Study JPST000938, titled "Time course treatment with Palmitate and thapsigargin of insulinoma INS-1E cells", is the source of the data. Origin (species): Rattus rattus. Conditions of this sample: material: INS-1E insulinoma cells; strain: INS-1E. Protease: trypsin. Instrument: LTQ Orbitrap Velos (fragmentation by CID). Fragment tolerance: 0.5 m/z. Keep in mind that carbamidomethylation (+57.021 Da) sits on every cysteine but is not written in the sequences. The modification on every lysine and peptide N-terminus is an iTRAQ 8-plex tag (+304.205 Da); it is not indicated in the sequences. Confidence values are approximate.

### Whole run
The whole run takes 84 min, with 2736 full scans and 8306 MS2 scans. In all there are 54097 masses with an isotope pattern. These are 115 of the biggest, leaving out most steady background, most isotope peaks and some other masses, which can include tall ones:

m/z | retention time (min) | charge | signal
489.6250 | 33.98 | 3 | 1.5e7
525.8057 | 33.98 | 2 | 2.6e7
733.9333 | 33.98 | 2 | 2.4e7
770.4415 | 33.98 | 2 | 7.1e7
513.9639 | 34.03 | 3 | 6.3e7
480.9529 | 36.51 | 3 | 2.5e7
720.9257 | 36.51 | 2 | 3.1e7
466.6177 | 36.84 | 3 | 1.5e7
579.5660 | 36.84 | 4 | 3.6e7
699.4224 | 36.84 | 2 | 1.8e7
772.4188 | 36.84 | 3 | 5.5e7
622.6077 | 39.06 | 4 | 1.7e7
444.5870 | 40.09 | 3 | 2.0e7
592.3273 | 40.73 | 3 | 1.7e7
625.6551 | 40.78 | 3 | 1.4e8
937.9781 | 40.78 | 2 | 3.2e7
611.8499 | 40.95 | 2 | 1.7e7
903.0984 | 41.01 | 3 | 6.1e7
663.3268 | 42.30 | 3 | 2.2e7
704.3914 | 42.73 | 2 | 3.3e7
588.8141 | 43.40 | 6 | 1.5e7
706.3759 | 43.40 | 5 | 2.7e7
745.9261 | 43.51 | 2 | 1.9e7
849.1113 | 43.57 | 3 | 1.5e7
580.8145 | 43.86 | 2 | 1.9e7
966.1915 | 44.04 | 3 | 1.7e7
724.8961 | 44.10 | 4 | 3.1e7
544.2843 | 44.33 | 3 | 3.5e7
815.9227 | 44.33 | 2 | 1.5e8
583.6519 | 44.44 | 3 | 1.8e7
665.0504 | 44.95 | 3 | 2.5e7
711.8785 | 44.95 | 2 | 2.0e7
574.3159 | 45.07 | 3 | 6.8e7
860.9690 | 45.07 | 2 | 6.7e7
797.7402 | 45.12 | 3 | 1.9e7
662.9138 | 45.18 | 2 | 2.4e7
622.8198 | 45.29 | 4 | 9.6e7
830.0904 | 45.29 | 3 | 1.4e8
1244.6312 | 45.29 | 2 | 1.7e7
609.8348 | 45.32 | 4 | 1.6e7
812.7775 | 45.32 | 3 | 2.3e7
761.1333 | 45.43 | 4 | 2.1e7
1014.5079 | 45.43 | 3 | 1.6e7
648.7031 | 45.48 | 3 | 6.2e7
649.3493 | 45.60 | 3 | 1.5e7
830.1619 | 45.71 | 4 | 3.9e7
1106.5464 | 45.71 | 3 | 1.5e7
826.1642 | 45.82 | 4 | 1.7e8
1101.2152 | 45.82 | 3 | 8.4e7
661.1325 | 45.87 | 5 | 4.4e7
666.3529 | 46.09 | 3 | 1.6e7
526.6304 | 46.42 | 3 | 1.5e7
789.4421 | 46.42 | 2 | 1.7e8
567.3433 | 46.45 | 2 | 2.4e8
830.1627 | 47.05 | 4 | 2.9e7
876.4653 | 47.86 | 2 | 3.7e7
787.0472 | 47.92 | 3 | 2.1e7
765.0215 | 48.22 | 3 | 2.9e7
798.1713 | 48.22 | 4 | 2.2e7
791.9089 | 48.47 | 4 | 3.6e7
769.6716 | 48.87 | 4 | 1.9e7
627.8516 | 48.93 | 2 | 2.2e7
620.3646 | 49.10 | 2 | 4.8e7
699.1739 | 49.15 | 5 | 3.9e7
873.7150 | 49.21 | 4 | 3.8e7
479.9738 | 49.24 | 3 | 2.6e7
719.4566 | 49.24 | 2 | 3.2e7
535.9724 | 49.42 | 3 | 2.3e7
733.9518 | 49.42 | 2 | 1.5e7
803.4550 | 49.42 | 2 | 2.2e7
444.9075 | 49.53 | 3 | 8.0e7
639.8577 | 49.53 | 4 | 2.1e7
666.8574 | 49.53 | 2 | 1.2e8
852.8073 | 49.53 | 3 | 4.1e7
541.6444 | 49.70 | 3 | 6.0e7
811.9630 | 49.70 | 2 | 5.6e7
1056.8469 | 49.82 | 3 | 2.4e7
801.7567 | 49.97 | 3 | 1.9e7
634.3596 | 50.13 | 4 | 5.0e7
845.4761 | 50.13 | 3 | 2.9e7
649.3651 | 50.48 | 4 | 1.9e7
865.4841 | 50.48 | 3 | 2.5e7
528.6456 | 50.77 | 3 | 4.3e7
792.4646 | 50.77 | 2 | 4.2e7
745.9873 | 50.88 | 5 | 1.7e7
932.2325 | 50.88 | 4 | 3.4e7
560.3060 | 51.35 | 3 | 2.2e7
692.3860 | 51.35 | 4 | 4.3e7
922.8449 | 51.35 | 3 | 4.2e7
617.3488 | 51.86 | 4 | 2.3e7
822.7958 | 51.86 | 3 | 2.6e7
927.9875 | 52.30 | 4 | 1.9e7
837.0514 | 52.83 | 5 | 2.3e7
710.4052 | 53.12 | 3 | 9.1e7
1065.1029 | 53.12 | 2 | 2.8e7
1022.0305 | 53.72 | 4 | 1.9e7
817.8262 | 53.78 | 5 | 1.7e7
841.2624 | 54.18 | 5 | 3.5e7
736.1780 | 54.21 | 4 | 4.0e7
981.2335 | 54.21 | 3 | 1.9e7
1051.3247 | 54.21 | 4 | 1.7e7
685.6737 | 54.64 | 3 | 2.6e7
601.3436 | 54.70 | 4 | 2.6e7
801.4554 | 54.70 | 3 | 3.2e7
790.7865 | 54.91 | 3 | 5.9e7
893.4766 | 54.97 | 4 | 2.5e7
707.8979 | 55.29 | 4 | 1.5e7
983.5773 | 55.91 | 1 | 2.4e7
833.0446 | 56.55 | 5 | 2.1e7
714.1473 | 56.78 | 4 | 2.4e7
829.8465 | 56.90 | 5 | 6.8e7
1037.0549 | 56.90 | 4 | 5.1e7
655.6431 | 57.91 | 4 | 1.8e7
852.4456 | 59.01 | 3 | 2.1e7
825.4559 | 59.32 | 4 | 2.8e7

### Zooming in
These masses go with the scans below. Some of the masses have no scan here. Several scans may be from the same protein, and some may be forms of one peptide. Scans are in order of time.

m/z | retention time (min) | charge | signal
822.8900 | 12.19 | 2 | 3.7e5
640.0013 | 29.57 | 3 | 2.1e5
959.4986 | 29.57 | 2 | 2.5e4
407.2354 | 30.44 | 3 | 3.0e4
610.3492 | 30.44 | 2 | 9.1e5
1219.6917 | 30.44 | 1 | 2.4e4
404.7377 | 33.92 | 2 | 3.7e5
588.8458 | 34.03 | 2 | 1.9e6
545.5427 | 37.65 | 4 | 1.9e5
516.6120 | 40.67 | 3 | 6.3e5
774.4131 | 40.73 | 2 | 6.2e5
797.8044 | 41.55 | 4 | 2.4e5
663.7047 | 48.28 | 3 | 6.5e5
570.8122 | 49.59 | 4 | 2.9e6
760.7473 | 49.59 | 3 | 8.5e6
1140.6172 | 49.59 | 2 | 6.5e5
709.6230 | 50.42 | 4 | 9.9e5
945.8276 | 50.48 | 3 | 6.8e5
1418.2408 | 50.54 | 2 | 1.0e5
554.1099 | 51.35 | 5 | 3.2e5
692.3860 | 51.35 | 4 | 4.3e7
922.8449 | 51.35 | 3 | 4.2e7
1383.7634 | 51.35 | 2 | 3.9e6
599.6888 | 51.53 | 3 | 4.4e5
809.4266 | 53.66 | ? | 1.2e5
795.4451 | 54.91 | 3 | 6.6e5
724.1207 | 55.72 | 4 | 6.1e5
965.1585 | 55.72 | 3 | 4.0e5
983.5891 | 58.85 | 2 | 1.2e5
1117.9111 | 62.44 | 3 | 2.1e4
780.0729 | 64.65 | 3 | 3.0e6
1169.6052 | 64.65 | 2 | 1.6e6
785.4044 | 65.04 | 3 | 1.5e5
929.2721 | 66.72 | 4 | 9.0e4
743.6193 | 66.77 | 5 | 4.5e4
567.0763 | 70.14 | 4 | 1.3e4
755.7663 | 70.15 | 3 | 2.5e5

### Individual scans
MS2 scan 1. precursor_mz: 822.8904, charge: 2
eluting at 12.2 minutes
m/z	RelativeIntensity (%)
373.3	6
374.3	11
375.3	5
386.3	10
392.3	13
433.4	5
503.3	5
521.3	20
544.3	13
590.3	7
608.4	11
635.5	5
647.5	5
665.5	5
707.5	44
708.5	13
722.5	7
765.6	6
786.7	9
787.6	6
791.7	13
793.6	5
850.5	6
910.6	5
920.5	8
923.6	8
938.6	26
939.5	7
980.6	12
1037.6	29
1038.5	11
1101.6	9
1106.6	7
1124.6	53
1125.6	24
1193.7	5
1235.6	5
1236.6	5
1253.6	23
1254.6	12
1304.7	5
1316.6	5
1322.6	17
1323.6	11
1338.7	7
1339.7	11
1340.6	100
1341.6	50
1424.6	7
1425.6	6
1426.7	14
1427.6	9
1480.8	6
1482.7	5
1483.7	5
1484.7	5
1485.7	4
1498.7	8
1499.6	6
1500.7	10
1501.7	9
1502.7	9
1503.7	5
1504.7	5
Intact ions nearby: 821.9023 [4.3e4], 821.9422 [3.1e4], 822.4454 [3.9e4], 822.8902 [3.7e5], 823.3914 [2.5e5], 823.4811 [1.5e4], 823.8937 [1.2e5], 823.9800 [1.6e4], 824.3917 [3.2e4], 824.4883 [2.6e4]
Marked peaks: [(386.3, "y4"), (544.3, "y6"), (707.5, "y7"), (923.6, "y9"), (980.6, "y10"), (1037.6, "y11"), (1124.6, "y12"), (1253.6, "y13"), (392.3, "b1"), (521.3, "b2"), (608.4, "b3"), (665.5, "b4"), (722.5, "b5"), (938.6, "b7"), (1101.6, "b8"), (1316.6, "b11"), (1106.6, "y12-H2O"), (1235.6, "y13-H2O"), (503.3, "b2-H2O"), (590.3, "b3-H2O"), (647.5, "b4-H2O"), (920.5, "b7-H2O"), (910.6, "a7"), (708.5, "y7 M+1"), (939.5, "b7 M+1"), (1038.5, "y11 M+1"), (1125.6, "y12 M+1"), (1254.6, "y13 M+1")]
Peptide candidates:
#1 SESGGSEYGTGPGR, 0.99
Protein: Chromodomain helicase DNA binding protein 3 (Chd3, A0A8I6GIY0, Rattus norvegicus)

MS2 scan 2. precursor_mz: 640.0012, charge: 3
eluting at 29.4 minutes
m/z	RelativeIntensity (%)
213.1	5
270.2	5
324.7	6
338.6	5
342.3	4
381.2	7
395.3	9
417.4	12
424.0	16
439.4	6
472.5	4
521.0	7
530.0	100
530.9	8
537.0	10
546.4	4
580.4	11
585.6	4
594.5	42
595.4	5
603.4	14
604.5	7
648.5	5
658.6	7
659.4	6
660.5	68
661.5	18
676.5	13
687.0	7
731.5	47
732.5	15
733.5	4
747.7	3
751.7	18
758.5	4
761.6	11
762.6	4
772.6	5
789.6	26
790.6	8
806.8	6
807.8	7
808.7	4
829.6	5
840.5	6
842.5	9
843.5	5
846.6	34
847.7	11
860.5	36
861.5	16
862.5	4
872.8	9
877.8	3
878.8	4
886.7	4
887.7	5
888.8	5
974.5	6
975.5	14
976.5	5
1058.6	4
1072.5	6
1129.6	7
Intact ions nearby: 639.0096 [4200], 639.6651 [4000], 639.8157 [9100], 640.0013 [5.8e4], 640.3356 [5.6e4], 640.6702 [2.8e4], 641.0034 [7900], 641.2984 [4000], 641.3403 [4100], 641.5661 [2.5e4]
Marked peaks: [(417.4, "y3"), (546.4, "y4"), (603.4, "y5"), (660.5, "y6"), (731.5, "y7"), (860.5, "y8"), (975.5, "y9"), (1072.5, "y10"), (537.0, "y10 2+"), (1129.6, "y11"), (676.5, "b4"), (789.6, "b5"), (395.3, "b5 2+"), (846.6, "b6"), (424.0, "b6 2+"), (472.5, "b7 2+"), (1058.6, "b8"), (530.0, "b8 2+"), (594.5, "b9 2+"), (687.0, "b12 2+"), (751.7, "b13 2+"), (872.8, "b15 2+"), (842.5, "y8-H2O"), (772.6, "b5-NH3"), (829.6, "b6-NH3"), (761.6, "a5"), (604.5, "y5 M+1"), (661.5, "y6 M+1"), (732.5, "y7 M+1"), (790.6, "b5 M+1"), (847.7, "b6 M+1"), (861.5, "y8 M+1"), (976.5, "y9 M+1")]
Peptide candidates:
#1 RGSALGPDEAGGELER, 0.99
Protein: RCG54528 (rCG_54528, A6JB13, Rattus norvegicus)

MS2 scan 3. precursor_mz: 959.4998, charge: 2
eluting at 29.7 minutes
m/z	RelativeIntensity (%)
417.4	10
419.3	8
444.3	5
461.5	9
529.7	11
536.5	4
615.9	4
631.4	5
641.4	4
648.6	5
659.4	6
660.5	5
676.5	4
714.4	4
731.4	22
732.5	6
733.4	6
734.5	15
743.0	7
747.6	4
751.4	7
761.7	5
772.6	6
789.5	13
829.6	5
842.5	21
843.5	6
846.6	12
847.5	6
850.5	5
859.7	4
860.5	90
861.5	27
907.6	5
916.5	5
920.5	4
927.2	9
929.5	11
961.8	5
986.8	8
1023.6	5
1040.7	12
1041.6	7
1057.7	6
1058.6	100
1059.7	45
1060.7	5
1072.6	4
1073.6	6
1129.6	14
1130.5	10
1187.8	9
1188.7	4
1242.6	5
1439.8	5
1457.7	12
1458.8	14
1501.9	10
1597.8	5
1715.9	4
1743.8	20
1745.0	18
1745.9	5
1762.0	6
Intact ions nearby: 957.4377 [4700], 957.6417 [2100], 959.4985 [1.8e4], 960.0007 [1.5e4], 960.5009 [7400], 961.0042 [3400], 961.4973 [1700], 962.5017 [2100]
Same neutral mass as scan 2, at another charge and at about the same time. The peaks in common include that scan's b6, b8, b13 2+, y3, y7, y8, y10 and y11.
Marked peaks: [(417.4, "y3"), (731.4, "y7"), (860.5, "y8"), (1072.6, "y10"), (1129.6, "y11"), (1242.6, "y12"), (1457.7, "y15"), (461.5, "b1"), (676.5, "b4"), (789.5, "b5"), (846.6, "b6"), (1058.6, "b8"), (1187.8, "b9"), (1501.9, "b13"), (751.4, "b13 2+"), (1743.8, "b15"), (714.4, "y7-NH3"), (842.5, "y8-H2O"), (1439.8, "y15-H2O"), (659.4, "b4-NH3"), (772.6, "b5-NH3"), (829.6, "b6-NH3"), (1040.7, "b8-H2O"), (1597.8, "b14-NH3"), (761.7, "a5"), (1715.9, "a15"), (732.5, "y7 M+1"), (847.5, "b6 M+1"), (861.5, "y8 M+1"), (1059.7, "b8 M+1"), (1130.5, "y11 M+1"), (1188.7, "b9 M+1"), (1745.0, "b15 M+1")]
Peptide candidates:
#1 RGSALGPDEAGGELER, 0.99
Protein: RCG54528 (rCG_54528, A6JB13, Rattus norvegicus)

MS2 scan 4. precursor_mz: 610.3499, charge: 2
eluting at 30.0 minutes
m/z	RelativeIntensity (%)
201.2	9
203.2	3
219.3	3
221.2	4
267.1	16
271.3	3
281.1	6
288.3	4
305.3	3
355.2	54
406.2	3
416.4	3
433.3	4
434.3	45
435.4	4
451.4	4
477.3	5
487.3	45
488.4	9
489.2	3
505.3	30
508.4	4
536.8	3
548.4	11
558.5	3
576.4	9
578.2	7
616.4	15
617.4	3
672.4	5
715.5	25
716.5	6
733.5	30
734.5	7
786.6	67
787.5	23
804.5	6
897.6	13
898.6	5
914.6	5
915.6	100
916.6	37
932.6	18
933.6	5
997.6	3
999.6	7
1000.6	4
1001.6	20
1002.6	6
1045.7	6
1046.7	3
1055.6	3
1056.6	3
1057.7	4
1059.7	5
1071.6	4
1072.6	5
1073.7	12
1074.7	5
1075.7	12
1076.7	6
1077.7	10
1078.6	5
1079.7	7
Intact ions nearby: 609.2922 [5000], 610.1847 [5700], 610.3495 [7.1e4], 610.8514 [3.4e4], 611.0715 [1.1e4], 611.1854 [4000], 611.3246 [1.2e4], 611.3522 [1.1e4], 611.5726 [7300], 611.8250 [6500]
Marked peaks: [(288.3, "y2"), (416.4, "y3"), (487.3, "y4"), (616.4, "y5"), (715.5, "y6"), (786.6, "y7"), (434.3, "b1"), (505.3, "b2"), (733.5, "b4"), (804.5, "b5"), (932.6, "b6"), (1045.7, "b7"), (271.3, "y2-NH3"), (914.6, "b6-H2O"), (915.6, "b6-NH3"), (477.3, "a2"), (576.4, "a3"), (435.4, "b1 M+1"), (488.4, "y4 M+1"), (617.4, "y5 M+1"), (716.5, "y6 M+1"), (734.5, "b4 M+1"), (787.5, "y7 M+1"), (916.6, "b6-NH3 M+1"), (933.6, "b6 M+1"), (1046.7, "b7 M+1")]
Peptide candidates:
#1 EAVEAQIR, 0.99
Protein: Lipopolysaccharide-responsive and beige-like anchor protein (Lrba, A0A0G2JYR4, Rattus norvegicus)

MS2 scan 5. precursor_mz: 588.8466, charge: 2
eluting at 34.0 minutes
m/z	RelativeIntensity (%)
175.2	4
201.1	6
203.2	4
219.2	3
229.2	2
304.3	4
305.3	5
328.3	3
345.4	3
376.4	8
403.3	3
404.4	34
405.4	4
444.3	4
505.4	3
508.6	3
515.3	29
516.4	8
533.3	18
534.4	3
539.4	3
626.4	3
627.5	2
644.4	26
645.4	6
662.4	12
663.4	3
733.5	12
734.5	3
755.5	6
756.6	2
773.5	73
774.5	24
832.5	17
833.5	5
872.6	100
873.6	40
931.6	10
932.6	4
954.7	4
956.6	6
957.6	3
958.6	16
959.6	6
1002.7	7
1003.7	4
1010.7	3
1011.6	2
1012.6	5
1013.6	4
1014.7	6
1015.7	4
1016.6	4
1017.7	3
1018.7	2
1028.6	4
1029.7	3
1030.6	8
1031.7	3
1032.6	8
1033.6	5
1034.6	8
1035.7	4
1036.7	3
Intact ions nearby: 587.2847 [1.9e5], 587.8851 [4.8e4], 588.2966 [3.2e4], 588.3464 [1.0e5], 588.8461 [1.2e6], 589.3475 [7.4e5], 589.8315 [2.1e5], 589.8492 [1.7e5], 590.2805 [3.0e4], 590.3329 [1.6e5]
Marked peaks: [(175.2, "y1"), (345.4, "y3"), (444.3, "y4"), (773.5, "y7"), (404.4, "b1"), (533.3, "b2"), (662.4, "b3"), (733.5, "b4"), (832.5, "b5"), (931.6, "b6"), (1002.7, "b7"), (229.2, "y2-NH3"), (328.3, "y3-NH3"), (626.4, "y6-H2O"), (755.5, "y7-H2O"), (376.4, "a1"), (505.4, "a2"), (515.3, "y5 or b2-H2O"), (644.4, "y6 or b3-H2O"), (405.4, "b1 M+1"), (534.4, "b2 M+1"), (663.4, "b3 M+1"), (734.5, "b4 M+1"), (756.6, "y7-H2O M+1"), (774.5, "y7 M+1"), (833.5, "b5 M+1"), (932.6, "b6 M+1"), (1003.7, "b7 M+1")]
Peptide candidates:
#1 VEEAVVAR, 0.99
Protein: Ribosome biogenesis regulatory protein homolog (Rrs1, A1A5P2, Rattus norvegicus)

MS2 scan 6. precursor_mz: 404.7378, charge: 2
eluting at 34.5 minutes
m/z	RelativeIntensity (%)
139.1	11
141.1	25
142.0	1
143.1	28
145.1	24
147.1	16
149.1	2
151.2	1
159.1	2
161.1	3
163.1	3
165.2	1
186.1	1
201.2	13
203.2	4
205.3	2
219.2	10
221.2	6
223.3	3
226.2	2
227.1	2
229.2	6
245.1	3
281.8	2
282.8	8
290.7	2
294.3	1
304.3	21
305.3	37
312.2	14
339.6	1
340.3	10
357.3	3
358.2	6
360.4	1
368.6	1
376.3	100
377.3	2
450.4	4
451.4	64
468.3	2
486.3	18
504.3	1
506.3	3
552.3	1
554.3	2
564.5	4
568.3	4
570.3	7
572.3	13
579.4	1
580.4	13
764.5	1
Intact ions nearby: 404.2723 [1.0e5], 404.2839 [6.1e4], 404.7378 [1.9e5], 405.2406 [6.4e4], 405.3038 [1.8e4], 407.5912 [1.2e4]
Marked peaks: nothing assigned
Peptide candidates: none found

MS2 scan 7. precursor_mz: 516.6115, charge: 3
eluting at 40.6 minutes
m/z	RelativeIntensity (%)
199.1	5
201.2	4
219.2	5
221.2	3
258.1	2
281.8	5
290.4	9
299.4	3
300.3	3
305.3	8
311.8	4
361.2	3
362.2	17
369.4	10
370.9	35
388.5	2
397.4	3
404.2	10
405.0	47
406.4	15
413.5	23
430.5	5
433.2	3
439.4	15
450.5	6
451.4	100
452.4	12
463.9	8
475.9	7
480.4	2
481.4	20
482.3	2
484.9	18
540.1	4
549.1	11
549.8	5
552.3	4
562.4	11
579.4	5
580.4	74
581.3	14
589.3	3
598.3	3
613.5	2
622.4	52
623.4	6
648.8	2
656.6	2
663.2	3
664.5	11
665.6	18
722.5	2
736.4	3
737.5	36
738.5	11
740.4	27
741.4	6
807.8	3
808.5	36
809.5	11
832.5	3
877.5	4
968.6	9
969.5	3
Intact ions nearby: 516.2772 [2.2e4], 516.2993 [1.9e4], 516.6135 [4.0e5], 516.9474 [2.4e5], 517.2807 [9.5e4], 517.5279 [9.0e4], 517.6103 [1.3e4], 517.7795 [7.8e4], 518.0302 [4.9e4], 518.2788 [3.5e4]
Marked peaks: [(451.4, "y1"), (580.4, "y2"), (740.4, "y3"), (370.9, "y3 2+"), (406.4, "y4 2+"), (463.9, "y5 2+"), (362.2, "b1"), (622.4, "b3"), (737.5, "b4"), (369.4, "b4 2+"), (808.5, "b5"), (405.0, "b5 2+"), (968.6, "b6"), (484.9, "b6 2+"), (549.1, "b7 2+"), (562.4, "y2-H2O"), (722.5, "y3-H2O"), (481.4, "a2"), (452.4, "y1 M+1"), (581.3, "y2 M+1"), (623.4, "b3 M+1"), (738.5, "b4 M+1"), (741.4, "y3 M+1"), (809.5, "b5 M+1"), (969.5, "b6 M+1")]
Peptide candidates:
#1 GFLDACEK, 0.90
Protein: Elongation factor G, mitochondrial (Gfm1, Q07803, Rattus norvegicus)

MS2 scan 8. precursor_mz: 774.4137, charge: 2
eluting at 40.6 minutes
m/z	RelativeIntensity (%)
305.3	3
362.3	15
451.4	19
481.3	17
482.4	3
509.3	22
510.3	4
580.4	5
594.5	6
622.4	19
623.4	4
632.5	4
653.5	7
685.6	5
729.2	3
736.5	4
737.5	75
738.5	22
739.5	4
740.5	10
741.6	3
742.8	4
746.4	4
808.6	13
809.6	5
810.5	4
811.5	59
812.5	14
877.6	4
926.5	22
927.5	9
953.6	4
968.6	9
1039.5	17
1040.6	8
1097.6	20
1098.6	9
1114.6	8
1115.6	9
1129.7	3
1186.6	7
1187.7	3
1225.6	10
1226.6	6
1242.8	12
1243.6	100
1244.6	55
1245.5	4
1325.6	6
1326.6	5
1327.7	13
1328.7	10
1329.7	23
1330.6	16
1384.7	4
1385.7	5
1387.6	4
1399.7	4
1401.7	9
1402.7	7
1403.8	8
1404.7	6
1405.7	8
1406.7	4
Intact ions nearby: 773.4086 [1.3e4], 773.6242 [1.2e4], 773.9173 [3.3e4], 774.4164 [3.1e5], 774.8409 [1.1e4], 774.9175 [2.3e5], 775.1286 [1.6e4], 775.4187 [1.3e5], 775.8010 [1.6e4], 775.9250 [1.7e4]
Same neutral mass as scan 7, in a different charge state and at about the same time. Recurring here: scan 7's b1, b3, b4, b5, b6, y1, y2 and y3.
Marked peaks: [(451.4, "y1"), (580.4, "y2"), (740.5, "y3"), (811.5, "y4"), (926.5, "y5"), (1039.5, "y6"), (1186.6, "y7"), (362.3, "b1"), (509.3, "b2"), (622.4, "b3"), (737.5, "b4"), (808.6, "b5"), (968.6, "b6"), (1097.6, "b7"), (481.3, "a2"), (594.5, "a3"), (510.3, "b2 M+1"), (623.4, "b3 M+1"), (738.5, "b4 M+1"), (741.6, "y3 M+1"), (809.6, "b5 M+1"), (812.5, "y4 M+1"), (927.5, "y5 M+1"), (1040.6, "y6 M+1"), (1098.6, "b7 M+1"), (1187.7, "y7 M+1")]
Peptide candidates:
#1 GFLDACEK, 0.90
Protein: Elongation factor G, mitochondrial (Gfm1, Q07803, Rattus norvegicus)

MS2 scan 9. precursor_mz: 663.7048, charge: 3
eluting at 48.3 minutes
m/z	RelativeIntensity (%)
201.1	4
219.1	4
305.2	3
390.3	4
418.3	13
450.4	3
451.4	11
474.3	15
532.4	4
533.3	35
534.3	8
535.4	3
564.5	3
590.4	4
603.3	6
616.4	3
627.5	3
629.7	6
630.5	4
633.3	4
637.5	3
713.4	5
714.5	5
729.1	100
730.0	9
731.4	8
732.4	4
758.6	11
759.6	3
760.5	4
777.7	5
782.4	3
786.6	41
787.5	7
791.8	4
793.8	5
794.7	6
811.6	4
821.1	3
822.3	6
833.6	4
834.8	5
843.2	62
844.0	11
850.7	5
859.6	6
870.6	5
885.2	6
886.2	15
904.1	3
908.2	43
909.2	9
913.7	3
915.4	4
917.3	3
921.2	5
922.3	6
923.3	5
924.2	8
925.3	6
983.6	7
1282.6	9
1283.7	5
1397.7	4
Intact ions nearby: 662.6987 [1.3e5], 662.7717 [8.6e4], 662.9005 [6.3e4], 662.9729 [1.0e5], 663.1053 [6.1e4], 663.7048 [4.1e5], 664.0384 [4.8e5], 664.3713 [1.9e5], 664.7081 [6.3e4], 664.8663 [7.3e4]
Marked peaks: [(474.3, "y4"), (603.3, "y5"), (731.4, "y6"), (729.1, "y14 2+"), (786.6, "y15 2+"), (418.3, "b1"), (533.3, "b2"), (590.4, "b3"), (760.5, "b5"), (758.6, "b12 2+"), (850.7, "b14 2+"), (908.2, "b15 2+"), (713.4, "y6-H2O"), (390.3, "a1"), (534.3, "b2 M+1"), (732.4, "y6 M+1")]
Peptide candidates:
#1 IDGGITGALRQEAIDR, 0.99
Protein: Chromodomain helicase DNA binding protein 3 (Chd3, A0A8I6GIY0, Rattus norvegicus)

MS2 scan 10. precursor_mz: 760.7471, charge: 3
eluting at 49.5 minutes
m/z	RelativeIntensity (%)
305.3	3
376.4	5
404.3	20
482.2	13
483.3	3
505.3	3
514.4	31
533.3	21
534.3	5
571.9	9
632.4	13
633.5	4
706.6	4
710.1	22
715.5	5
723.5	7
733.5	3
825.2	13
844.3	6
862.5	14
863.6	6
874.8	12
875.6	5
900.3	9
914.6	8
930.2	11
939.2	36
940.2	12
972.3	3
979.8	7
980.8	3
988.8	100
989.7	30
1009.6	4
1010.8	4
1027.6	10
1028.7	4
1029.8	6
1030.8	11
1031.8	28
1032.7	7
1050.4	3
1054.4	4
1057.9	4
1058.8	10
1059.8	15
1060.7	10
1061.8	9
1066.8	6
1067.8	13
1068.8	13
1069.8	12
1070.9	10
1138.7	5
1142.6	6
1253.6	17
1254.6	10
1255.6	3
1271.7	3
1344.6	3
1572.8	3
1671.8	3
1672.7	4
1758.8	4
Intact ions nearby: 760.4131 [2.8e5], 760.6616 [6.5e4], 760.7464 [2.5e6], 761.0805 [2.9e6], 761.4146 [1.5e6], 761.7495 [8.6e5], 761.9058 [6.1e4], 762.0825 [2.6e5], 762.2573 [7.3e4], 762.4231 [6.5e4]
Marked peaks: [(482.2, "y4"), (914.6, "y5"), (1027.6, "y6"), (514.4, "y6 2+"), (1142.6, "y7"), (571.9, "y7 2+"), (1271.7, "y8"), (710.1, "y9 2+"), (825.2, "y11 2+"), (874.8, "y12 2+"), (939.2, "y13 2+"), (404.3, "b1"), (533.3, "b2"), (632.4, "b3"), (733.5, "b4"), (862.5, "b5"), (1138.7, "b7"), (1253.6, "b8"), (900.3, "b10 2+"), (972.3, "b12 2+"), (930.2, "y13-H2O 2+"), (715.5, "b4-H2O"), (376.4, "a1"), (483.3, "y4 M+1"), (534.3, "b2 M+1"), (633.5, "b3 M+1"), (863.6, "b5 M+1"), (1028.7, "y6 M+1"), (1254.6, "b8 M+1")]
Peptide candidates:
#1 VEVTEFEDIKSGYR, 0.99
Protein: Protein SET (Set, Q63945, Rattus norvegicus)

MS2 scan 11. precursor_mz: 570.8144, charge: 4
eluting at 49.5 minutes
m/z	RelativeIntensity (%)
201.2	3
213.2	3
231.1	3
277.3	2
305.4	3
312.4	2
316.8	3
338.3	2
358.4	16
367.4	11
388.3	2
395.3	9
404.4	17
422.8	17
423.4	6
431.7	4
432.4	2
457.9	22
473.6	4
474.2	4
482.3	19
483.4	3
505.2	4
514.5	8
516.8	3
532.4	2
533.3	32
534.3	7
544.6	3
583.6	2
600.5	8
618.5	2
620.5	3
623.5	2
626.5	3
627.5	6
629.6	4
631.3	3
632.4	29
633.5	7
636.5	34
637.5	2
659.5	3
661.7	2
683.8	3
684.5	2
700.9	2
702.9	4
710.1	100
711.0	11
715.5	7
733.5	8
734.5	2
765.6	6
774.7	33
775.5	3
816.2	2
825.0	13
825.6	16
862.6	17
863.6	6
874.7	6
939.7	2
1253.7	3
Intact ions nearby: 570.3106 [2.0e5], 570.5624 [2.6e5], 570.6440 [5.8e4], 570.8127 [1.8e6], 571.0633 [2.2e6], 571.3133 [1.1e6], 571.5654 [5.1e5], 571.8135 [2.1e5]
Same neutral mass as scan 10, in a different charge state and at about the same time. Shared peaks include scan 10's b4, b5, b8, y4, y6 2+, y9 2+, y11 2+ and y12 2+.
Marked peaks: [(338.3, "y2"), (395.3, "y3"), (482.3, "y4"), (457.9, "y5 2+"), (514.5, "y6 2+"), (636.5, "y8 2+"), (710.1, "y9 2+"), (774.7, "y10 2+"), (825.0, "y11 2+"), (874.7, "y12 2+"), (404.4, "b1"), (533.3, "b2"), (632.4, "b3"), (733.5, "b4"), (367.4, "b4 2+"), (862.6, "b5"), (1253.7, "b8"), (715.5, "b4-H2O"), (483.4, "y4 M+1"), (534.3, "b2 M+1"), (633.5, "b3 M+1"), (734.5, "b4 M+1"), (863.6, "b5 M+1")]
Peptide candidates:
#1 VEVTEFEDIKSGYR, 0.99
Protein: Protein SET (Set, Q63945, Rattus norvegicus)

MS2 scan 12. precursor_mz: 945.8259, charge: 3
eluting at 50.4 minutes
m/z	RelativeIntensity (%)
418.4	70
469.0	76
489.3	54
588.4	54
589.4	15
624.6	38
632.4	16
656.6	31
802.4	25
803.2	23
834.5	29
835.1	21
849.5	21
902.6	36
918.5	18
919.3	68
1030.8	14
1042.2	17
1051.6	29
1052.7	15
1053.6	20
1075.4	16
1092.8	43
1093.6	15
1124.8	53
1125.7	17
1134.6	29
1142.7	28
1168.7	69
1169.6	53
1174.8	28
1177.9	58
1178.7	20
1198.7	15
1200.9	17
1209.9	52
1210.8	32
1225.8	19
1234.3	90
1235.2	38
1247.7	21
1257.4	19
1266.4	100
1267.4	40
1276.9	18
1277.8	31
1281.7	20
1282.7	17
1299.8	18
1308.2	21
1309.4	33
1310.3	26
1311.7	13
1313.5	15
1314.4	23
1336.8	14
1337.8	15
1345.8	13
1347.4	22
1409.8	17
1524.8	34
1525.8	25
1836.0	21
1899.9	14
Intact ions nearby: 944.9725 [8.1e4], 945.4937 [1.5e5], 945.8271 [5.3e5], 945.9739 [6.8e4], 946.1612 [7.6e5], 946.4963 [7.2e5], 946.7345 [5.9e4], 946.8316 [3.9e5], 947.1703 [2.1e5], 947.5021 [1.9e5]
Marked peaks: [(849.5, "y5"), (469.0, "y6 2+"), (1051.6, "y7"), (1198.7, "y8"), (1311.7, "y9"), (656.6, "y9 2+"), (834.5, "y12 2+"), (1030.8, "y15 2+"), (1124.8, "y17 2+"), (1209.9, "y19 2+"), (418.4, "b1"), (489.3, "b2"), (588.4, "b3"), (1053.6, "b7"), (1168.7, "b8"), (1281.7, "b9"), (1409.8, "b10"), (1524.8, "b11"), (1899.9, "b14"), (918.5, "y6-H2O"), (589.4, "b3 M+1"), (1052.7, "y7 M+1"), (1169.6, "b8 M+1"), (1282.7, "b9 M+1"), (1525.8, "b11 M+1")]
Peptide candidates:
#1 LAVTSYNDIQDLM(ox)DSGNKAR, 0.99
Protein: Kinesin-like protein KIF1A (Kif1a, F1M4A4, Rattus norvegicus)

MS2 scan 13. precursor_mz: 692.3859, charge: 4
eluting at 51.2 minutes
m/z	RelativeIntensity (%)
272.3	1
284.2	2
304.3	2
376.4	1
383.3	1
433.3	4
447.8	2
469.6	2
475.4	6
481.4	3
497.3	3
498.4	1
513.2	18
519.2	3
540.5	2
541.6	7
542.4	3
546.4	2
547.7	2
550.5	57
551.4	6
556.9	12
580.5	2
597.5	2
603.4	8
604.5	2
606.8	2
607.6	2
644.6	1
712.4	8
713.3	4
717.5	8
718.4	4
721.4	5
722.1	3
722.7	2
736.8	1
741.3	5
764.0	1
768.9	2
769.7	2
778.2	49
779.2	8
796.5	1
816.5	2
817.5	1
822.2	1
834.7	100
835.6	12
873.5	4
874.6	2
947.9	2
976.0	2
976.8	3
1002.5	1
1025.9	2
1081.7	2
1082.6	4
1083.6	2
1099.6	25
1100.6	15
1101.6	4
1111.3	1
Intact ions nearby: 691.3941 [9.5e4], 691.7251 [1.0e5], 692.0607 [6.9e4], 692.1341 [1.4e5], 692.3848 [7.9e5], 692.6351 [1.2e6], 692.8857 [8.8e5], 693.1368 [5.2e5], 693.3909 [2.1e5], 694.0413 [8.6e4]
Marked peaks: [(433.3, "y3"), (603.4, "y5"), (717.5, "y6"), (873.5, "y8"), (1099.6, "y10"), (550.5, "y10 2+"), (606.8, "y11 2+"), (475.4, "b2"), (721.4, "b8 2+"), (778.2, "b9 2+"), (834.7, "b10 2+"), (976.0, "b13 2+"), (1025.9, "b14 2+"), (712.4, "b8-H2O 2+"), (604.5, "y5 M+1"), (718.4, "y6 M+1"), (874.6, "y8 M+1"), (1100.6, "y10 M+1")]
Peptide candidates:
#1 AVGKDNFTLIPEGVNGIEER, 0.99
Protein: Dihydropyrimidinase-related protein 1 (Crmp1, Q62950, Rattus norvegicus)

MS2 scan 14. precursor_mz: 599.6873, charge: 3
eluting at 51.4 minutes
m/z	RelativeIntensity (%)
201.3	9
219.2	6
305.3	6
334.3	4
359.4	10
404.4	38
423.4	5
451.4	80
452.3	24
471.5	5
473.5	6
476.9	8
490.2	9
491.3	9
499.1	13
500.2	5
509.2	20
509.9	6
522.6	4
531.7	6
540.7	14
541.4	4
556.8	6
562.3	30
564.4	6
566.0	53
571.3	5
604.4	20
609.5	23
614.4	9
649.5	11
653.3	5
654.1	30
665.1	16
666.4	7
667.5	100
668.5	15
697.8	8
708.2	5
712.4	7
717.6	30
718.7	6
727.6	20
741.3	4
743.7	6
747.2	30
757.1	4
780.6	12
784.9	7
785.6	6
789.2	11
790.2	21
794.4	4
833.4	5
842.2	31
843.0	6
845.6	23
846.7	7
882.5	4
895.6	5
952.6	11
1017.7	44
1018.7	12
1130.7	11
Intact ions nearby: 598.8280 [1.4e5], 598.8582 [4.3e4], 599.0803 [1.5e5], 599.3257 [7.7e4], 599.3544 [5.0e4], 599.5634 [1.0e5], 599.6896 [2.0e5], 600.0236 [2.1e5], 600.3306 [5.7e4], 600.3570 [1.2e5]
Marked peaks: [(451.4, "y1"), (667.5, "y3"), (334.3, "y3 2+"), (780.6, "y4"), (895.6, "y5"), (952.6, "y6"), (476.9, "y6 2+"), (654.1, "y9 2+"), (697.8, "y10 2+"), (404.4, "b1"), (491.3, "b2"), (604.4, "b3"), (717.6, "b4"), (359.4, "b4 2+"), (845.6, "b5"), (423.4, "b5 2+"), (1017.7, "b7"), (509.2, "b7 2+"), (1130.7, "b8"), (566.0, "b8 2+"), (609.5, "b9 2+"), (649.5, "y3-H2O"), (473.5, "b2-H2O"), (665.1, "b10-H2O 2+"), (452.3, "y1 M+1"), (668.5, "y3 M+1"), (718.7, "b4 M+1"), (846.7, "b5 M+1"), (1018.7, "b7 M+1")]
Peptide candidates:
#1 VSLLQGDLSEK, 0.99
Protein: ELKS/Rab6-interacting/CAST family member 1 (Erc1, Q811U3, Rattus norvegicus)

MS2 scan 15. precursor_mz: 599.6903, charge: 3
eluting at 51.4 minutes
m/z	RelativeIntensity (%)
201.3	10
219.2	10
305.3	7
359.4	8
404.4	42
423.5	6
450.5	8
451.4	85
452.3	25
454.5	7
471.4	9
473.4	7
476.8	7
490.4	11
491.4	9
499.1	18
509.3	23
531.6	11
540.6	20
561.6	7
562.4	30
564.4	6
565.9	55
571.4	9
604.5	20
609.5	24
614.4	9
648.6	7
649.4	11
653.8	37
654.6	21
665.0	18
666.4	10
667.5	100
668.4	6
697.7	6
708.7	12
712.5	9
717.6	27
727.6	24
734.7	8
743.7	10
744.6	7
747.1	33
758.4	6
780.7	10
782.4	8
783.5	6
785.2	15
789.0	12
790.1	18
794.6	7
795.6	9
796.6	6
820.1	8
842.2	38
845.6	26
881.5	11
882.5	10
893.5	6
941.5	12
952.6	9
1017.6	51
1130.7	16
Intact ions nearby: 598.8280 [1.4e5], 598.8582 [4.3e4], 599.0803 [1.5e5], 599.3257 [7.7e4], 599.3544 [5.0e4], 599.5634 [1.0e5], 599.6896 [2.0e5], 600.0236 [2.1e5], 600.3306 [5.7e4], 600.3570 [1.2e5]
The same precursor as scan 14 and at about the same time. Recurring here: that scan's b8 2+, b9 2+, y1, y3, y6, y6 2+, y9 2+ and y10 2+.
Marked peaks: [(451.4, "y1"), (667.5, "y3"), (952.6, "y6"), (476.8, "y6 2+"), (653.8, "y9 2+"), (697.7, "y10 2+"), (404.4, "b1"), (604.5, "b3"), (717.6, "b4"), (845.6, "b5"), (423.5, "b5 2+"), (1017.6, "b7"), (509.3, "b7 2+"), (1130.7, "b8"), (565.9, "b8 2+"), (609.5, "b9 2+"), (562.4, "y2-H2O"), (649.4, "y3-H2O"), (473.4, "b2-H2O"), (665.0, "b10-H2O 2+"), (452.3, "y1 M+1"), (668.4, "y3 M+1")]
Peptide candidates:
#1 VSLLQGDLSEK, 0.99
Protein: ELKS/Rab6-interacting/CAST family member 1 (Erc1, Q811U3, Rattus norvegicus)

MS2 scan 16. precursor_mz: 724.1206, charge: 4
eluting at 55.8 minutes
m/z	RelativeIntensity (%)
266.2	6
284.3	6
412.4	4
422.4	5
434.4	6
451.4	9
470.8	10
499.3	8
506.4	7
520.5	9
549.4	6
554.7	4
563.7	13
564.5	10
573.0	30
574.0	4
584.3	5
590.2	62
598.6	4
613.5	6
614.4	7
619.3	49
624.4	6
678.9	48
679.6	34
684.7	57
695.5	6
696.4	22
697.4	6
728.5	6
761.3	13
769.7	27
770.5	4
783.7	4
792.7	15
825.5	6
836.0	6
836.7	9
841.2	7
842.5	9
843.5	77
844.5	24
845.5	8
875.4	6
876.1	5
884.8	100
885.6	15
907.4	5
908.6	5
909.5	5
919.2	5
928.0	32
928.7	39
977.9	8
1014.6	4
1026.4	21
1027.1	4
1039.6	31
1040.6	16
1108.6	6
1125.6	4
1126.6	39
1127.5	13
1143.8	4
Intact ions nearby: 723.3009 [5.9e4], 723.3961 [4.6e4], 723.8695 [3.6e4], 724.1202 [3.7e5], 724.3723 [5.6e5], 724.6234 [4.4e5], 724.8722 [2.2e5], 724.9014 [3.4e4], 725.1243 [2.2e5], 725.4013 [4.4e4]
Marked peaks: [(451.4, "y1"), (614.4, "y2"), (573.0, "y6 2+"), (728.5, "y9 2+"), (792.7, "y10 2+"), (836.0, "y11 2+"), (884.8, "y12 2+"), (590.2, "y12 3+"), (928.0, "y13 2+"), (619.3, "y13 3+"), (977.9, "y14 2+"), (1026.4, "y15 2+"), (684.7, "y15 3+"), (549.4, "b2"), (696.4, "b3"), (843.5, "b4"), (470.8, "b5 2+"), (1039.6, "b6"), (520.5, "b6 2+"), (1126.6, "b7"), (769.7, "b11 2+"), (825.5, "b4-H2O"), (1108.6, "b7-H2O"), (697.4, "b3 M+1"), (844.5, "b4 M+1"), (1040.6, "b6 M+1"), (1127.5, "b7 M+1")]
Peptide candidates:
#1 EDM(ox)FPVSPSQVPDVHFFYK, 0.99
Protein: Similar to RIKEN cDNA 9330182L06 (Predicted), isoform CRA_a (Elapor2, A6K224, Rattus norvegicus)

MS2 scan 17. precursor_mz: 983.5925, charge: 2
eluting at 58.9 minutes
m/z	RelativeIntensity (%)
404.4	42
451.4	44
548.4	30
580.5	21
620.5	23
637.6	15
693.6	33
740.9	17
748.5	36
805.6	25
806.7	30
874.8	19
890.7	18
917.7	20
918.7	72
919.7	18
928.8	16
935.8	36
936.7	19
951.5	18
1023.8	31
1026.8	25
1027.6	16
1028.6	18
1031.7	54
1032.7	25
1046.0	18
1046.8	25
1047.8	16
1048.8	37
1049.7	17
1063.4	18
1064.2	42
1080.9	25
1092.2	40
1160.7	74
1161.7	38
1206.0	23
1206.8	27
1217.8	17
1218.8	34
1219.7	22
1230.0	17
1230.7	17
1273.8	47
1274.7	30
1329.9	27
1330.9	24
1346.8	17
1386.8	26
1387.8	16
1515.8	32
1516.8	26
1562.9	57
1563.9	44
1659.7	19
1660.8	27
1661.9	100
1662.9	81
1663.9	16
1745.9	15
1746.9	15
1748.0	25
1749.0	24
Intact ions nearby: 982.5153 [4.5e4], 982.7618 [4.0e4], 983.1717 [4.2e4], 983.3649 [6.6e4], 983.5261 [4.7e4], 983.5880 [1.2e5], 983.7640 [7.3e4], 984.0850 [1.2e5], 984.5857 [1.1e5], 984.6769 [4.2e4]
Marked peaks: [(451.4, "y1"), (580.5, "y2"), (693.6, "y3"), (806.7, "y4"), (935.8, "y5"), (1048.8, "y6"), (1218.8, "y8"), (1346.8, "y9"), (1562.9, "y11"), (404.4, "b1"), (620.5, "b3"), (748.5, "b4"), (805.6, "b5"), (918.7, "b6"), (1031.7, "b7"), (1160.7, "b8"), (1273.8, "b9"), (1386.8, "b10"), (1515.8, "b11"), (917.7, "y5-H2O"), (1329.9, "y9-NH3"), (919.7, "b6 M+1"), (936.7, "y5 M+1"), (1032.7, "b7 M+1"), (1049.7, "y6 M+1"), (1219.7, "y8 M+1"), (1274.7, "b9 M+1"), (1330.9, "y9-NH3 M+1"), (1387.8, "b10 M+1"), (1516.8, "b11 M+1"), (1563.9, "y11 M+1")]
Peptide candidates:
#1 VSEQGLIEILEK, 0.90
Protein: Programmed cell death protein 5 (Pdcd5, M0RAY1, Rattus norvegicus)

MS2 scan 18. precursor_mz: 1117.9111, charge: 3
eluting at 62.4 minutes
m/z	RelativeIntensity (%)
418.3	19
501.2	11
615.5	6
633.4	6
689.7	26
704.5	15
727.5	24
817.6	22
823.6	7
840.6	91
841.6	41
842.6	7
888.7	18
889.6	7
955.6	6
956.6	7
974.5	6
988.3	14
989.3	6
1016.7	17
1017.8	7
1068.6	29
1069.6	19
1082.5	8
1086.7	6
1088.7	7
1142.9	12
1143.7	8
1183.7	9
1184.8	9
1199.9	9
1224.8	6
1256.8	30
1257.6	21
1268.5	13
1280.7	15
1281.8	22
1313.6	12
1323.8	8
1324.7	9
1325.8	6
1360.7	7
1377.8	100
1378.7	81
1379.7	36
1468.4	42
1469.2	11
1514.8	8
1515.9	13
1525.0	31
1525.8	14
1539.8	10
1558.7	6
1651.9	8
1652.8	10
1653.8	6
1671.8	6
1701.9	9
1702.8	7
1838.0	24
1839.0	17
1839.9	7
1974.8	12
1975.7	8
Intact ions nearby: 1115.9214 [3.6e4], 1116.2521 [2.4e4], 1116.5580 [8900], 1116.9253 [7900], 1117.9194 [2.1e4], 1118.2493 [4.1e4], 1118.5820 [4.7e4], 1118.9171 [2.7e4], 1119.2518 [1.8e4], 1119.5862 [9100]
Marked peaks: [(727.5, "y6"), (840.6, "y7"), (955.6, "y8"), (1068.6, "y9"), (1183.7, "y10"), (1280.7, "y11"), (1377.8, "y12"), (689.7, "y12 2+"), (1514.8, "y13"), (1088.7, "y19 2+"), (1268.5, "y22 2+"), (1324.7, "y23 2+"), (418.3, "b1"), (633.4, "b4"), (704.5, "b5"), (817.6, "b6"), (888.7, "b7"), (1016.7, "b8"), (1323.8, "b10"), (1651.9, "b13"), (1838.0, "b15"), (988.3, "b16 2+"), (1142.9, "b19 2+"), (1256.8, "b21 2+"), (1313.6, "b22 2+"), (1539.8, "b26 2+"), (823.6, "y7-NH3"), (615.5, "b4-H2O"), (841.6, "y7 M+1"), (889.6, "b7 M+1"), (1017.8, "b8 M+1"), (1069.6, "y9 M+1"), (1184.8, "y10 M+1"), (1378.7, "y12 M+1"), (1839.0, "b15 M+1")]
Peptide candidates:
#1 LGGTALAQCFSQLGEHPPDLDLPENLVR, 0.99
Protein: Phosphoribosylformylglycinamidine synthase (Pfas, D4AB17, Rattus norvegicus)

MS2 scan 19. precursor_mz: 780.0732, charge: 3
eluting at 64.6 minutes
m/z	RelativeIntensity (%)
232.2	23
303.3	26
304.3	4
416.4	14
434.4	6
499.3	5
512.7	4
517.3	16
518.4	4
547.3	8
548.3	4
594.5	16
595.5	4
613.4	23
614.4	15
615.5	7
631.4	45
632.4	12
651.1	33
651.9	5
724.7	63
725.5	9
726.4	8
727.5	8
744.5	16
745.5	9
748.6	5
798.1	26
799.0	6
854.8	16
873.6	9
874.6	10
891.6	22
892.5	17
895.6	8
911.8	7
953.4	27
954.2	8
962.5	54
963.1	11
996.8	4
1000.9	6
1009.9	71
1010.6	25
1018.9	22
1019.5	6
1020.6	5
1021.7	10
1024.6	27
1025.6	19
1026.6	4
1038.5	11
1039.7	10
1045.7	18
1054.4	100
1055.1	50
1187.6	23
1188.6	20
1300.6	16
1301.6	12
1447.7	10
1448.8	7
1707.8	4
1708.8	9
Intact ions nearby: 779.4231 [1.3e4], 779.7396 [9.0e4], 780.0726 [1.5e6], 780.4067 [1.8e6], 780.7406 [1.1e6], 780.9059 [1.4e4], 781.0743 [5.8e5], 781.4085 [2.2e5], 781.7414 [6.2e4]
Marked peaks: [(232.2, "y2"), (303.3, "y3"), (416.4, "y4"), (517.3, "y5"), (631.4, "y6"), (744.5, "y7"), (891.6, "y8"), (1038.5, "y9"), (434.4, "b1"), (547.3, "b2"), (748.6, "b4"), (895.6, "b5"), (1024.6, "b6"), (1187.6, "b7"), (594.5, "b7 2+"), (1300.6, "b8"), (651.1, "b8 2+"), (1447.7, "b9"), (724.7, "b9 2+"), (798.1, "b10 2+"), (1707.8, "b11"), (854.8, "b11 2+"), (911.8, "b12 2+"), (962.5, "b13 2+"), (1018.9, "b14 2+"), (1054.4, "b15 2+"), (499.3, "y5-H2O"), (613.4, "y6-H2O"), (1009.9, "b14-H2O 2+"), (518.4, "y5 M+1"), (548.3, "b2 M+1"), (632.4, "y6 M+1"), (745.5, "y7 M+1"), (1025.6, "b6 M+1"), (1188.6, "b7 M+1"), (1301.6, "b8 M+1"), (1448.8, "b9 M+1")]
Peptide candidates:
#1 EISNFEYLM(ox)FLNTIAGR, 0.99
Protein: Lipopolysaccharide-responsive and beige-like anchor protein (Lrba, A0A0G2JYR4, Rattus norvegicus)

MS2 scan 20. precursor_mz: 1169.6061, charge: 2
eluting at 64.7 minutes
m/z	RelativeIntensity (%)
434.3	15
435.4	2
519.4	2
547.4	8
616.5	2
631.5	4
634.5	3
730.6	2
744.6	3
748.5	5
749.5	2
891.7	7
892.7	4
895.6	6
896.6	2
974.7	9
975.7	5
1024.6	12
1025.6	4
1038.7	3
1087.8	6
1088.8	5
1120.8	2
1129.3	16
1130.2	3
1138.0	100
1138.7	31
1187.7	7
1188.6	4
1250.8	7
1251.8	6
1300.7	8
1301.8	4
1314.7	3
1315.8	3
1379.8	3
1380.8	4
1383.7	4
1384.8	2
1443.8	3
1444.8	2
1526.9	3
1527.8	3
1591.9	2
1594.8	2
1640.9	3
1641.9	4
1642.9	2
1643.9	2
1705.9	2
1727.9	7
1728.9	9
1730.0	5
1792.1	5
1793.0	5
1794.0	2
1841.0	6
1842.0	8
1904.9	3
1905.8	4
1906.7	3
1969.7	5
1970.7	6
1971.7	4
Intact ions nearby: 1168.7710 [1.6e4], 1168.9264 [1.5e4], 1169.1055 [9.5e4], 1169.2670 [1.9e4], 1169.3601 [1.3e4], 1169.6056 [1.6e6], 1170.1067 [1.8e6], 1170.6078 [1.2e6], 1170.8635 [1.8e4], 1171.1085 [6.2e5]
Same neutral mass as scan 19, in a different charge state and at about the same time. Recurring here: that scan's b5, b6, b7, b8, y6, y7, y8 and y9.
Marked peaks: [(631.5, "y6"), (744.6, "y7"), (891.7, "y8"), (1038.7, "y9"), (1314.7, "y11"), (1443.8, "y12"), (1792.1, "y15"), (434.3, "b1"), (547.4, "b2"), (634.5, "b3"), (748.5, "b4"), (895.6, "b5"), (1024.6, "b6"), (1187.7, "b7"), (1300.7, "b8"), (1594.8, "b10"), (616.5, "b3-H2O"), (730.6, "b4-H2O"), (519.4, "a2"), (435.4, "b1 M+1"), (749.5, "b4 M+1"), (892.7, "y8 M+1"), (1025.6, "b6 M+1"), (1188.6, "b7 M+1"), (1301.8, "b8 M+1"), (1315.8, "y11 M+1"), (1444.8, "y12 M+1"), (1793.0, "y15 M+1")]
Peptide candidates:
#1 EISNFEYLM(ox)FLNTIAGR, 0.99
Protein: Lipopolysaccharide-responsive and beige-like anchor protein (Lrba, A0A0G2JYR4, Rattus norvegicus)

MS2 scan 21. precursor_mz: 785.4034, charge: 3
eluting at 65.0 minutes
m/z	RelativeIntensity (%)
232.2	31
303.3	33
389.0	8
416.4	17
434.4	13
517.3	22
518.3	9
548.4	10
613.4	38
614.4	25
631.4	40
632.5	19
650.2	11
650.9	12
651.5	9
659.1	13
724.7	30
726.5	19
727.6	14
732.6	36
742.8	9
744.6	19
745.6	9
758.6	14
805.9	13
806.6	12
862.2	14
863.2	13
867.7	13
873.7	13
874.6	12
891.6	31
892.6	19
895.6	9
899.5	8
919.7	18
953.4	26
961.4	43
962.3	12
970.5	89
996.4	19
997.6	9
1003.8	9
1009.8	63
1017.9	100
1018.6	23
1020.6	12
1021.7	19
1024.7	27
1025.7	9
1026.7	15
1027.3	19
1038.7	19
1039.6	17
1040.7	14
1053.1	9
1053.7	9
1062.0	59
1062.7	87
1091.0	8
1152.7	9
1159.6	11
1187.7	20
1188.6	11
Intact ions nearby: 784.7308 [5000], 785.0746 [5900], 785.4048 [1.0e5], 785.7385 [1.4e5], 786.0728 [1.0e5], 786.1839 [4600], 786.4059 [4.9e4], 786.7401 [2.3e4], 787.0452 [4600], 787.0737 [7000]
Compared with scan 19, this peptide measures about 15.99 Da heavier. The peaks in common include that scan's b8 2+, y2, y3, y4, y5, y6, y7 and y8. Shifted by that mass, divided by the ion's charge: scan 19's b9 2+ to 732.6, b10 2+ to 805.9, b12 2+ to 919.7, b13 2+ to 970.5, b14 2+ to 1026.7.
Marked peaks: [(232.2, "y2"), (303.3, "y3"), (416.4, "y4"), (517.3, "y5"), (631.4, "y6"), (744.6, "y7"), (891.6, "y8"), (961.4, "y16 2+"), (434.4, "b1"), (895.6, "b5"), (1024.7, "b6"), (1187.7, "b7"), (650.9, "b8 2+"), (732.6, "b9 2+"), (805.9, "b10 2+"), (919.7, "b12 2+"), (970.5, "b13 2+"), (1026.7, "b14 2+"), (1062.0, "b15 2+"), (726.5, "y7-H2O"), (1053.1, "b15-H2O 2+"), (1159.6, "a7"), (518.3, "y5 M+1"), (632.5, "y6 M+1"), (745.6, "y7 M+1"), (892.6, "y8 M+1"), (1025.7, "b6 M+1"), (1188.6, "b7 M+1")]
Peptide candidates:
#1 EISNFEYLM(diox)FLNTIAGR, 0.90
Protein: Lipopolysaccharide-responsive and beige-like anchor protein (Lrba, A0A0G2JYR4, Rattus norvegicus)

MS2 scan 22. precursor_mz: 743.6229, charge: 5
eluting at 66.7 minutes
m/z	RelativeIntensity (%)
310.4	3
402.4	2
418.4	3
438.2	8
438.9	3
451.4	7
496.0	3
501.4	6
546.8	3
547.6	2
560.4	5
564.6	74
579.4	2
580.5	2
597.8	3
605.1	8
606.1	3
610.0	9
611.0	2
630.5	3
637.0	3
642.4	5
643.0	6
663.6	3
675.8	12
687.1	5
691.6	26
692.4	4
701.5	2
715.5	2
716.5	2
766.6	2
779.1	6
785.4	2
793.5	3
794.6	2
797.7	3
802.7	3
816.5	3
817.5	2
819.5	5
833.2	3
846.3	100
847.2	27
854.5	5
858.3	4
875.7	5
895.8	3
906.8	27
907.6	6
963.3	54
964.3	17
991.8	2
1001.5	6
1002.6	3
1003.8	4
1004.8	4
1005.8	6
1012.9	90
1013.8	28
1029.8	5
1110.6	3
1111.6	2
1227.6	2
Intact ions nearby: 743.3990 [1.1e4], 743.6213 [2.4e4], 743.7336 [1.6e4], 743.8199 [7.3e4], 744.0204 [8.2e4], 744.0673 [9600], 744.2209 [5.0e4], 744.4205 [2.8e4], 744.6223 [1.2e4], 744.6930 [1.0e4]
Marked peaks: [(875.7, "y5"), (438.2, "y5 2+"), (610.0, "y8 2+"), (691.6, "y9 2+"), (846.3, "y12 2+"), (418.4, "b1"), (630.5, "b3"), (906.8, "b13 2+"), (963.3, "b14 2+"), (1012.9, "b15 2+")]
Peptide candidates:
#1 IVLLDESFHPLNELVPLVYVEDPKGNR, 0.90
Protein: Alpha-2-macroglobulin (A2M, Q7SIH1, Bos taurus), a common contaminant

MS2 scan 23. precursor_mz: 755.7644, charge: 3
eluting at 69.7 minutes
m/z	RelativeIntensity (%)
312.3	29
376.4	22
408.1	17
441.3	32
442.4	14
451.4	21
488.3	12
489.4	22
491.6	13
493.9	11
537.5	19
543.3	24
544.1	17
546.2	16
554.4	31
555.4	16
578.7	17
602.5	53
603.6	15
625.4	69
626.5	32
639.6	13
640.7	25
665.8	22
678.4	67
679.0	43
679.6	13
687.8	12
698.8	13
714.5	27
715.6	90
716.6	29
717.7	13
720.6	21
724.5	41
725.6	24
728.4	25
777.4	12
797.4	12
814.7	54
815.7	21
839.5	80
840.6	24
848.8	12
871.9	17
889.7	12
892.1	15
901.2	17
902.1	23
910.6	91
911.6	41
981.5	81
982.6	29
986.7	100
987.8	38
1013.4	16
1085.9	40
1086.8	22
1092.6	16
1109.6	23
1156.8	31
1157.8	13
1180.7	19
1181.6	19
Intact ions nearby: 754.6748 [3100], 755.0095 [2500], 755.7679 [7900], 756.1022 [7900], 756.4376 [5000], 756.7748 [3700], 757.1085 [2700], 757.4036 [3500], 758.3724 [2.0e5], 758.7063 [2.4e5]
Marked peaks: [(312.3, "y2"), (441.3, "y3"), (554.4, "y4"), (625.4, "y5"), (724.5, "y6"), (839.5, "y7"), (910.6, "y8"), (981.5, "y9"), (491.6, "y9 2+"), (1109.6, "y10"), (1180.7, "y11"), (640.7, "y12 2+"), (376.4, "b1"), (489.4, "b2"), (602.5, "b3"), (715.6, "b4"), (814.7, "b5"), (986.7, "b7"), (1085.9, "b8"), (1156.8, "b9"), (678.4, "b11 2+"), (603.6, "b3 M+1"), (626.5, "y5 M+1"), (716.6, "b4 M+1"), (725.6, "y6 M+1"), (815.7, "b5 M+1"), (840.6, "y7 M+1"), (911.6, "y8 M+1"), (982.6, "y9 M+1"), (987.8, "b7 M+1"), (1086.8, "b8 M+1"), (1157.8, "b9 M+1")]
Peptide candidates:
#1 ALLLVGDVAQAADVAIEHR, 0.99
Protein: Vacuolar protein sorting-associated protein 16 homolog (Vps16, A6HQ90, Rattus norvegicus)

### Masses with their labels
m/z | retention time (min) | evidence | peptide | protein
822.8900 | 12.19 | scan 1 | SESGGSEYGTGPGR | Chd3
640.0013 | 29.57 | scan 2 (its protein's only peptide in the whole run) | RGSALGPDEAGGELER | RCG54528 (A6JB13) (rests on one peptide)
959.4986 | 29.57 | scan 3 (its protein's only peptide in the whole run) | RGSALGPDEAGGELER | RCG54528 (A6JB13) (rests on one peptide)
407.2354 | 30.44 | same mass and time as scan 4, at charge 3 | EAVEAQIR | Lrba
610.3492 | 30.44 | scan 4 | EAVEAQIR | Lrba
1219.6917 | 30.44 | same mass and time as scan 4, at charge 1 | EAVEAQIR | Lrba
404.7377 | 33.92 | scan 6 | unlabelled | -
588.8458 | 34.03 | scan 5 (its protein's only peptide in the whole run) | VEEAVVAR | Rrs1 (rests on one peptide)
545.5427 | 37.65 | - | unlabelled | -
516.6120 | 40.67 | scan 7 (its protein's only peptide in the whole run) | GFLDACEK | Gfm1 (rests on one peptide)
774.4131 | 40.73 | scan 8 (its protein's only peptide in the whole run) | GFLDACEK | Gfm1 (rests on one peptide)
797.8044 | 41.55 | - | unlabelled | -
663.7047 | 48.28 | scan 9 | IDGGITGALRQEAIDR | Chd3
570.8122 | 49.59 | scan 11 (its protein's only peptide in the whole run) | VEVTEFEDIKSGYR | Set (rests on one peptide)
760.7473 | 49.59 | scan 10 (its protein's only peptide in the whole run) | VEVTEFEDIKSGYR | Set (rests on one peptide)
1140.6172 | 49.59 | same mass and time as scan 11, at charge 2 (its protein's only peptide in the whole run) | VEVTEFEDIKSGYR | Set (rests on one peptide)
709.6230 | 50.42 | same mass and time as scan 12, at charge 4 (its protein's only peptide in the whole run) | LAVTSYNDIQDLM(ox)DSGNKAR | Kif1a (rests on one peptide)
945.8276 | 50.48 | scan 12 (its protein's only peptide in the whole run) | LAVTSYNDIQDLM(ox)DSGNKAR | Kif1a (rests on one peptide)
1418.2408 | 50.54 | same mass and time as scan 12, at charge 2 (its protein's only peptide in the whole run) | LAVTSYNDIQDLM(ox)DSGNKAR | Kif1a (rests on one peptide)
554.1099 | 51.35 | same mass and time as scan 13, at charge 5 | AVGKDNFTLIPEGVNGIEER | Crmp1
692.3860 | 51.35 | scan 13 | AVGKDNFTLIPEGVNGIEER | Crmp1
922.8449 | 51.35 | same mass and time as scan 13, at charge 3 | AVGKDNFTLIPEGVNGIEER | Crmp1
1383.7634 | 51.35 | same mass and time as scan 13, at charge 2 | AVGKDNFTLIPEGVNGIEER | Crmp1
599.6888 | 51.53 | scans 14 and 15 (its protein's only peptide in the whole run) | VSLLQGDLSEK | Erc1 (rests on one peptide)
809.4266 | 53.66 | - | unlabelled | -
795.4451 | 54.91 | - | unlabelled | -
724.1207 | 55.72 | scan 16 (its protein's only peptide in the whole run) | EDM(ox)FPVSPSQVPDVHFFYK | Elapor2 (rests on one peptide)
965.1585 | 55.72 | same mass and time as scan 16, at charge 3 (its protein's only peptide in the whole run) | EDM(ox)FPVSPSQVPDVHFFYK | Elapor2 (rests on one peptide)
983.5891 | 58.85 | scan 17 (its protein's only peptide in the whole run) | VSEQGLIEILEK | Pdcd5 (rests on one peptide)
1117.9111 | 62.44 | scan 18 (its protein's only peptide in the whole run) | LGGTALAQCFSQLGEHPPDLDLPENLVR | Pfas (rests on one peptide)
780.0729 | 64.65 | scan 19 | EISNFEYLM(ox)FLNTIAGR | Lrba
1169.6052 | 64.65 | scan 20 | EISNFEYLM(ox)FLNTIAGR | Lrba
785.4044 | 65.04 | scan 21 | EISNFEYLM(diox)FLNTIAGR | Lrba
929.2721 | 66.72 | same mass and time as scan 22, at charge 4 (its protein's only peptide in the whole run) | IVLLDESFHPLNELVPLVYVEDPKGNR | A2M of Bos taurus, a contaminant (rests on one peptide)
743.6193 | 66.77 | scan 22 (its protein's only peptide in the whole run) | IVLLDESFHPLNELVPLVYVEDPKGNR | A2M of Bos taurus, a contaminant (rests on one peptide)
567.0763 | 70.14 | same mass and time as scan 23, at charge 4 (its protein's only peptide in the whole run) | ALLLVGDVAQAADVAIEHR | Vps16 (rests on one peptide)
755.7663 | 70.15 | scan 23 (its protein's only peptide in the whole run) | ALLLVGDVAQAADVAIEHR | Vps16 (rests on one peptide)

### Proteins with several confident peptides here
- Scans 1 and 9: 2 peptides of Chromodomain helicase DNA binding protein 3 (Chd3, A0A8I6GIY0, Rattus norvegicus). These scans cover residues 143-156 and 1161-1176 of its 2113 residues.
- Scans 4, 19, 20 and 21: 2 peptides of Lipopolysaccharide-responsive and beige-like anchor protein (Lrba, A0A0G2JYR4, Rattus norvegicus). These scans cover residues 2234-2250 and 2480-2487 of its 2883 residues.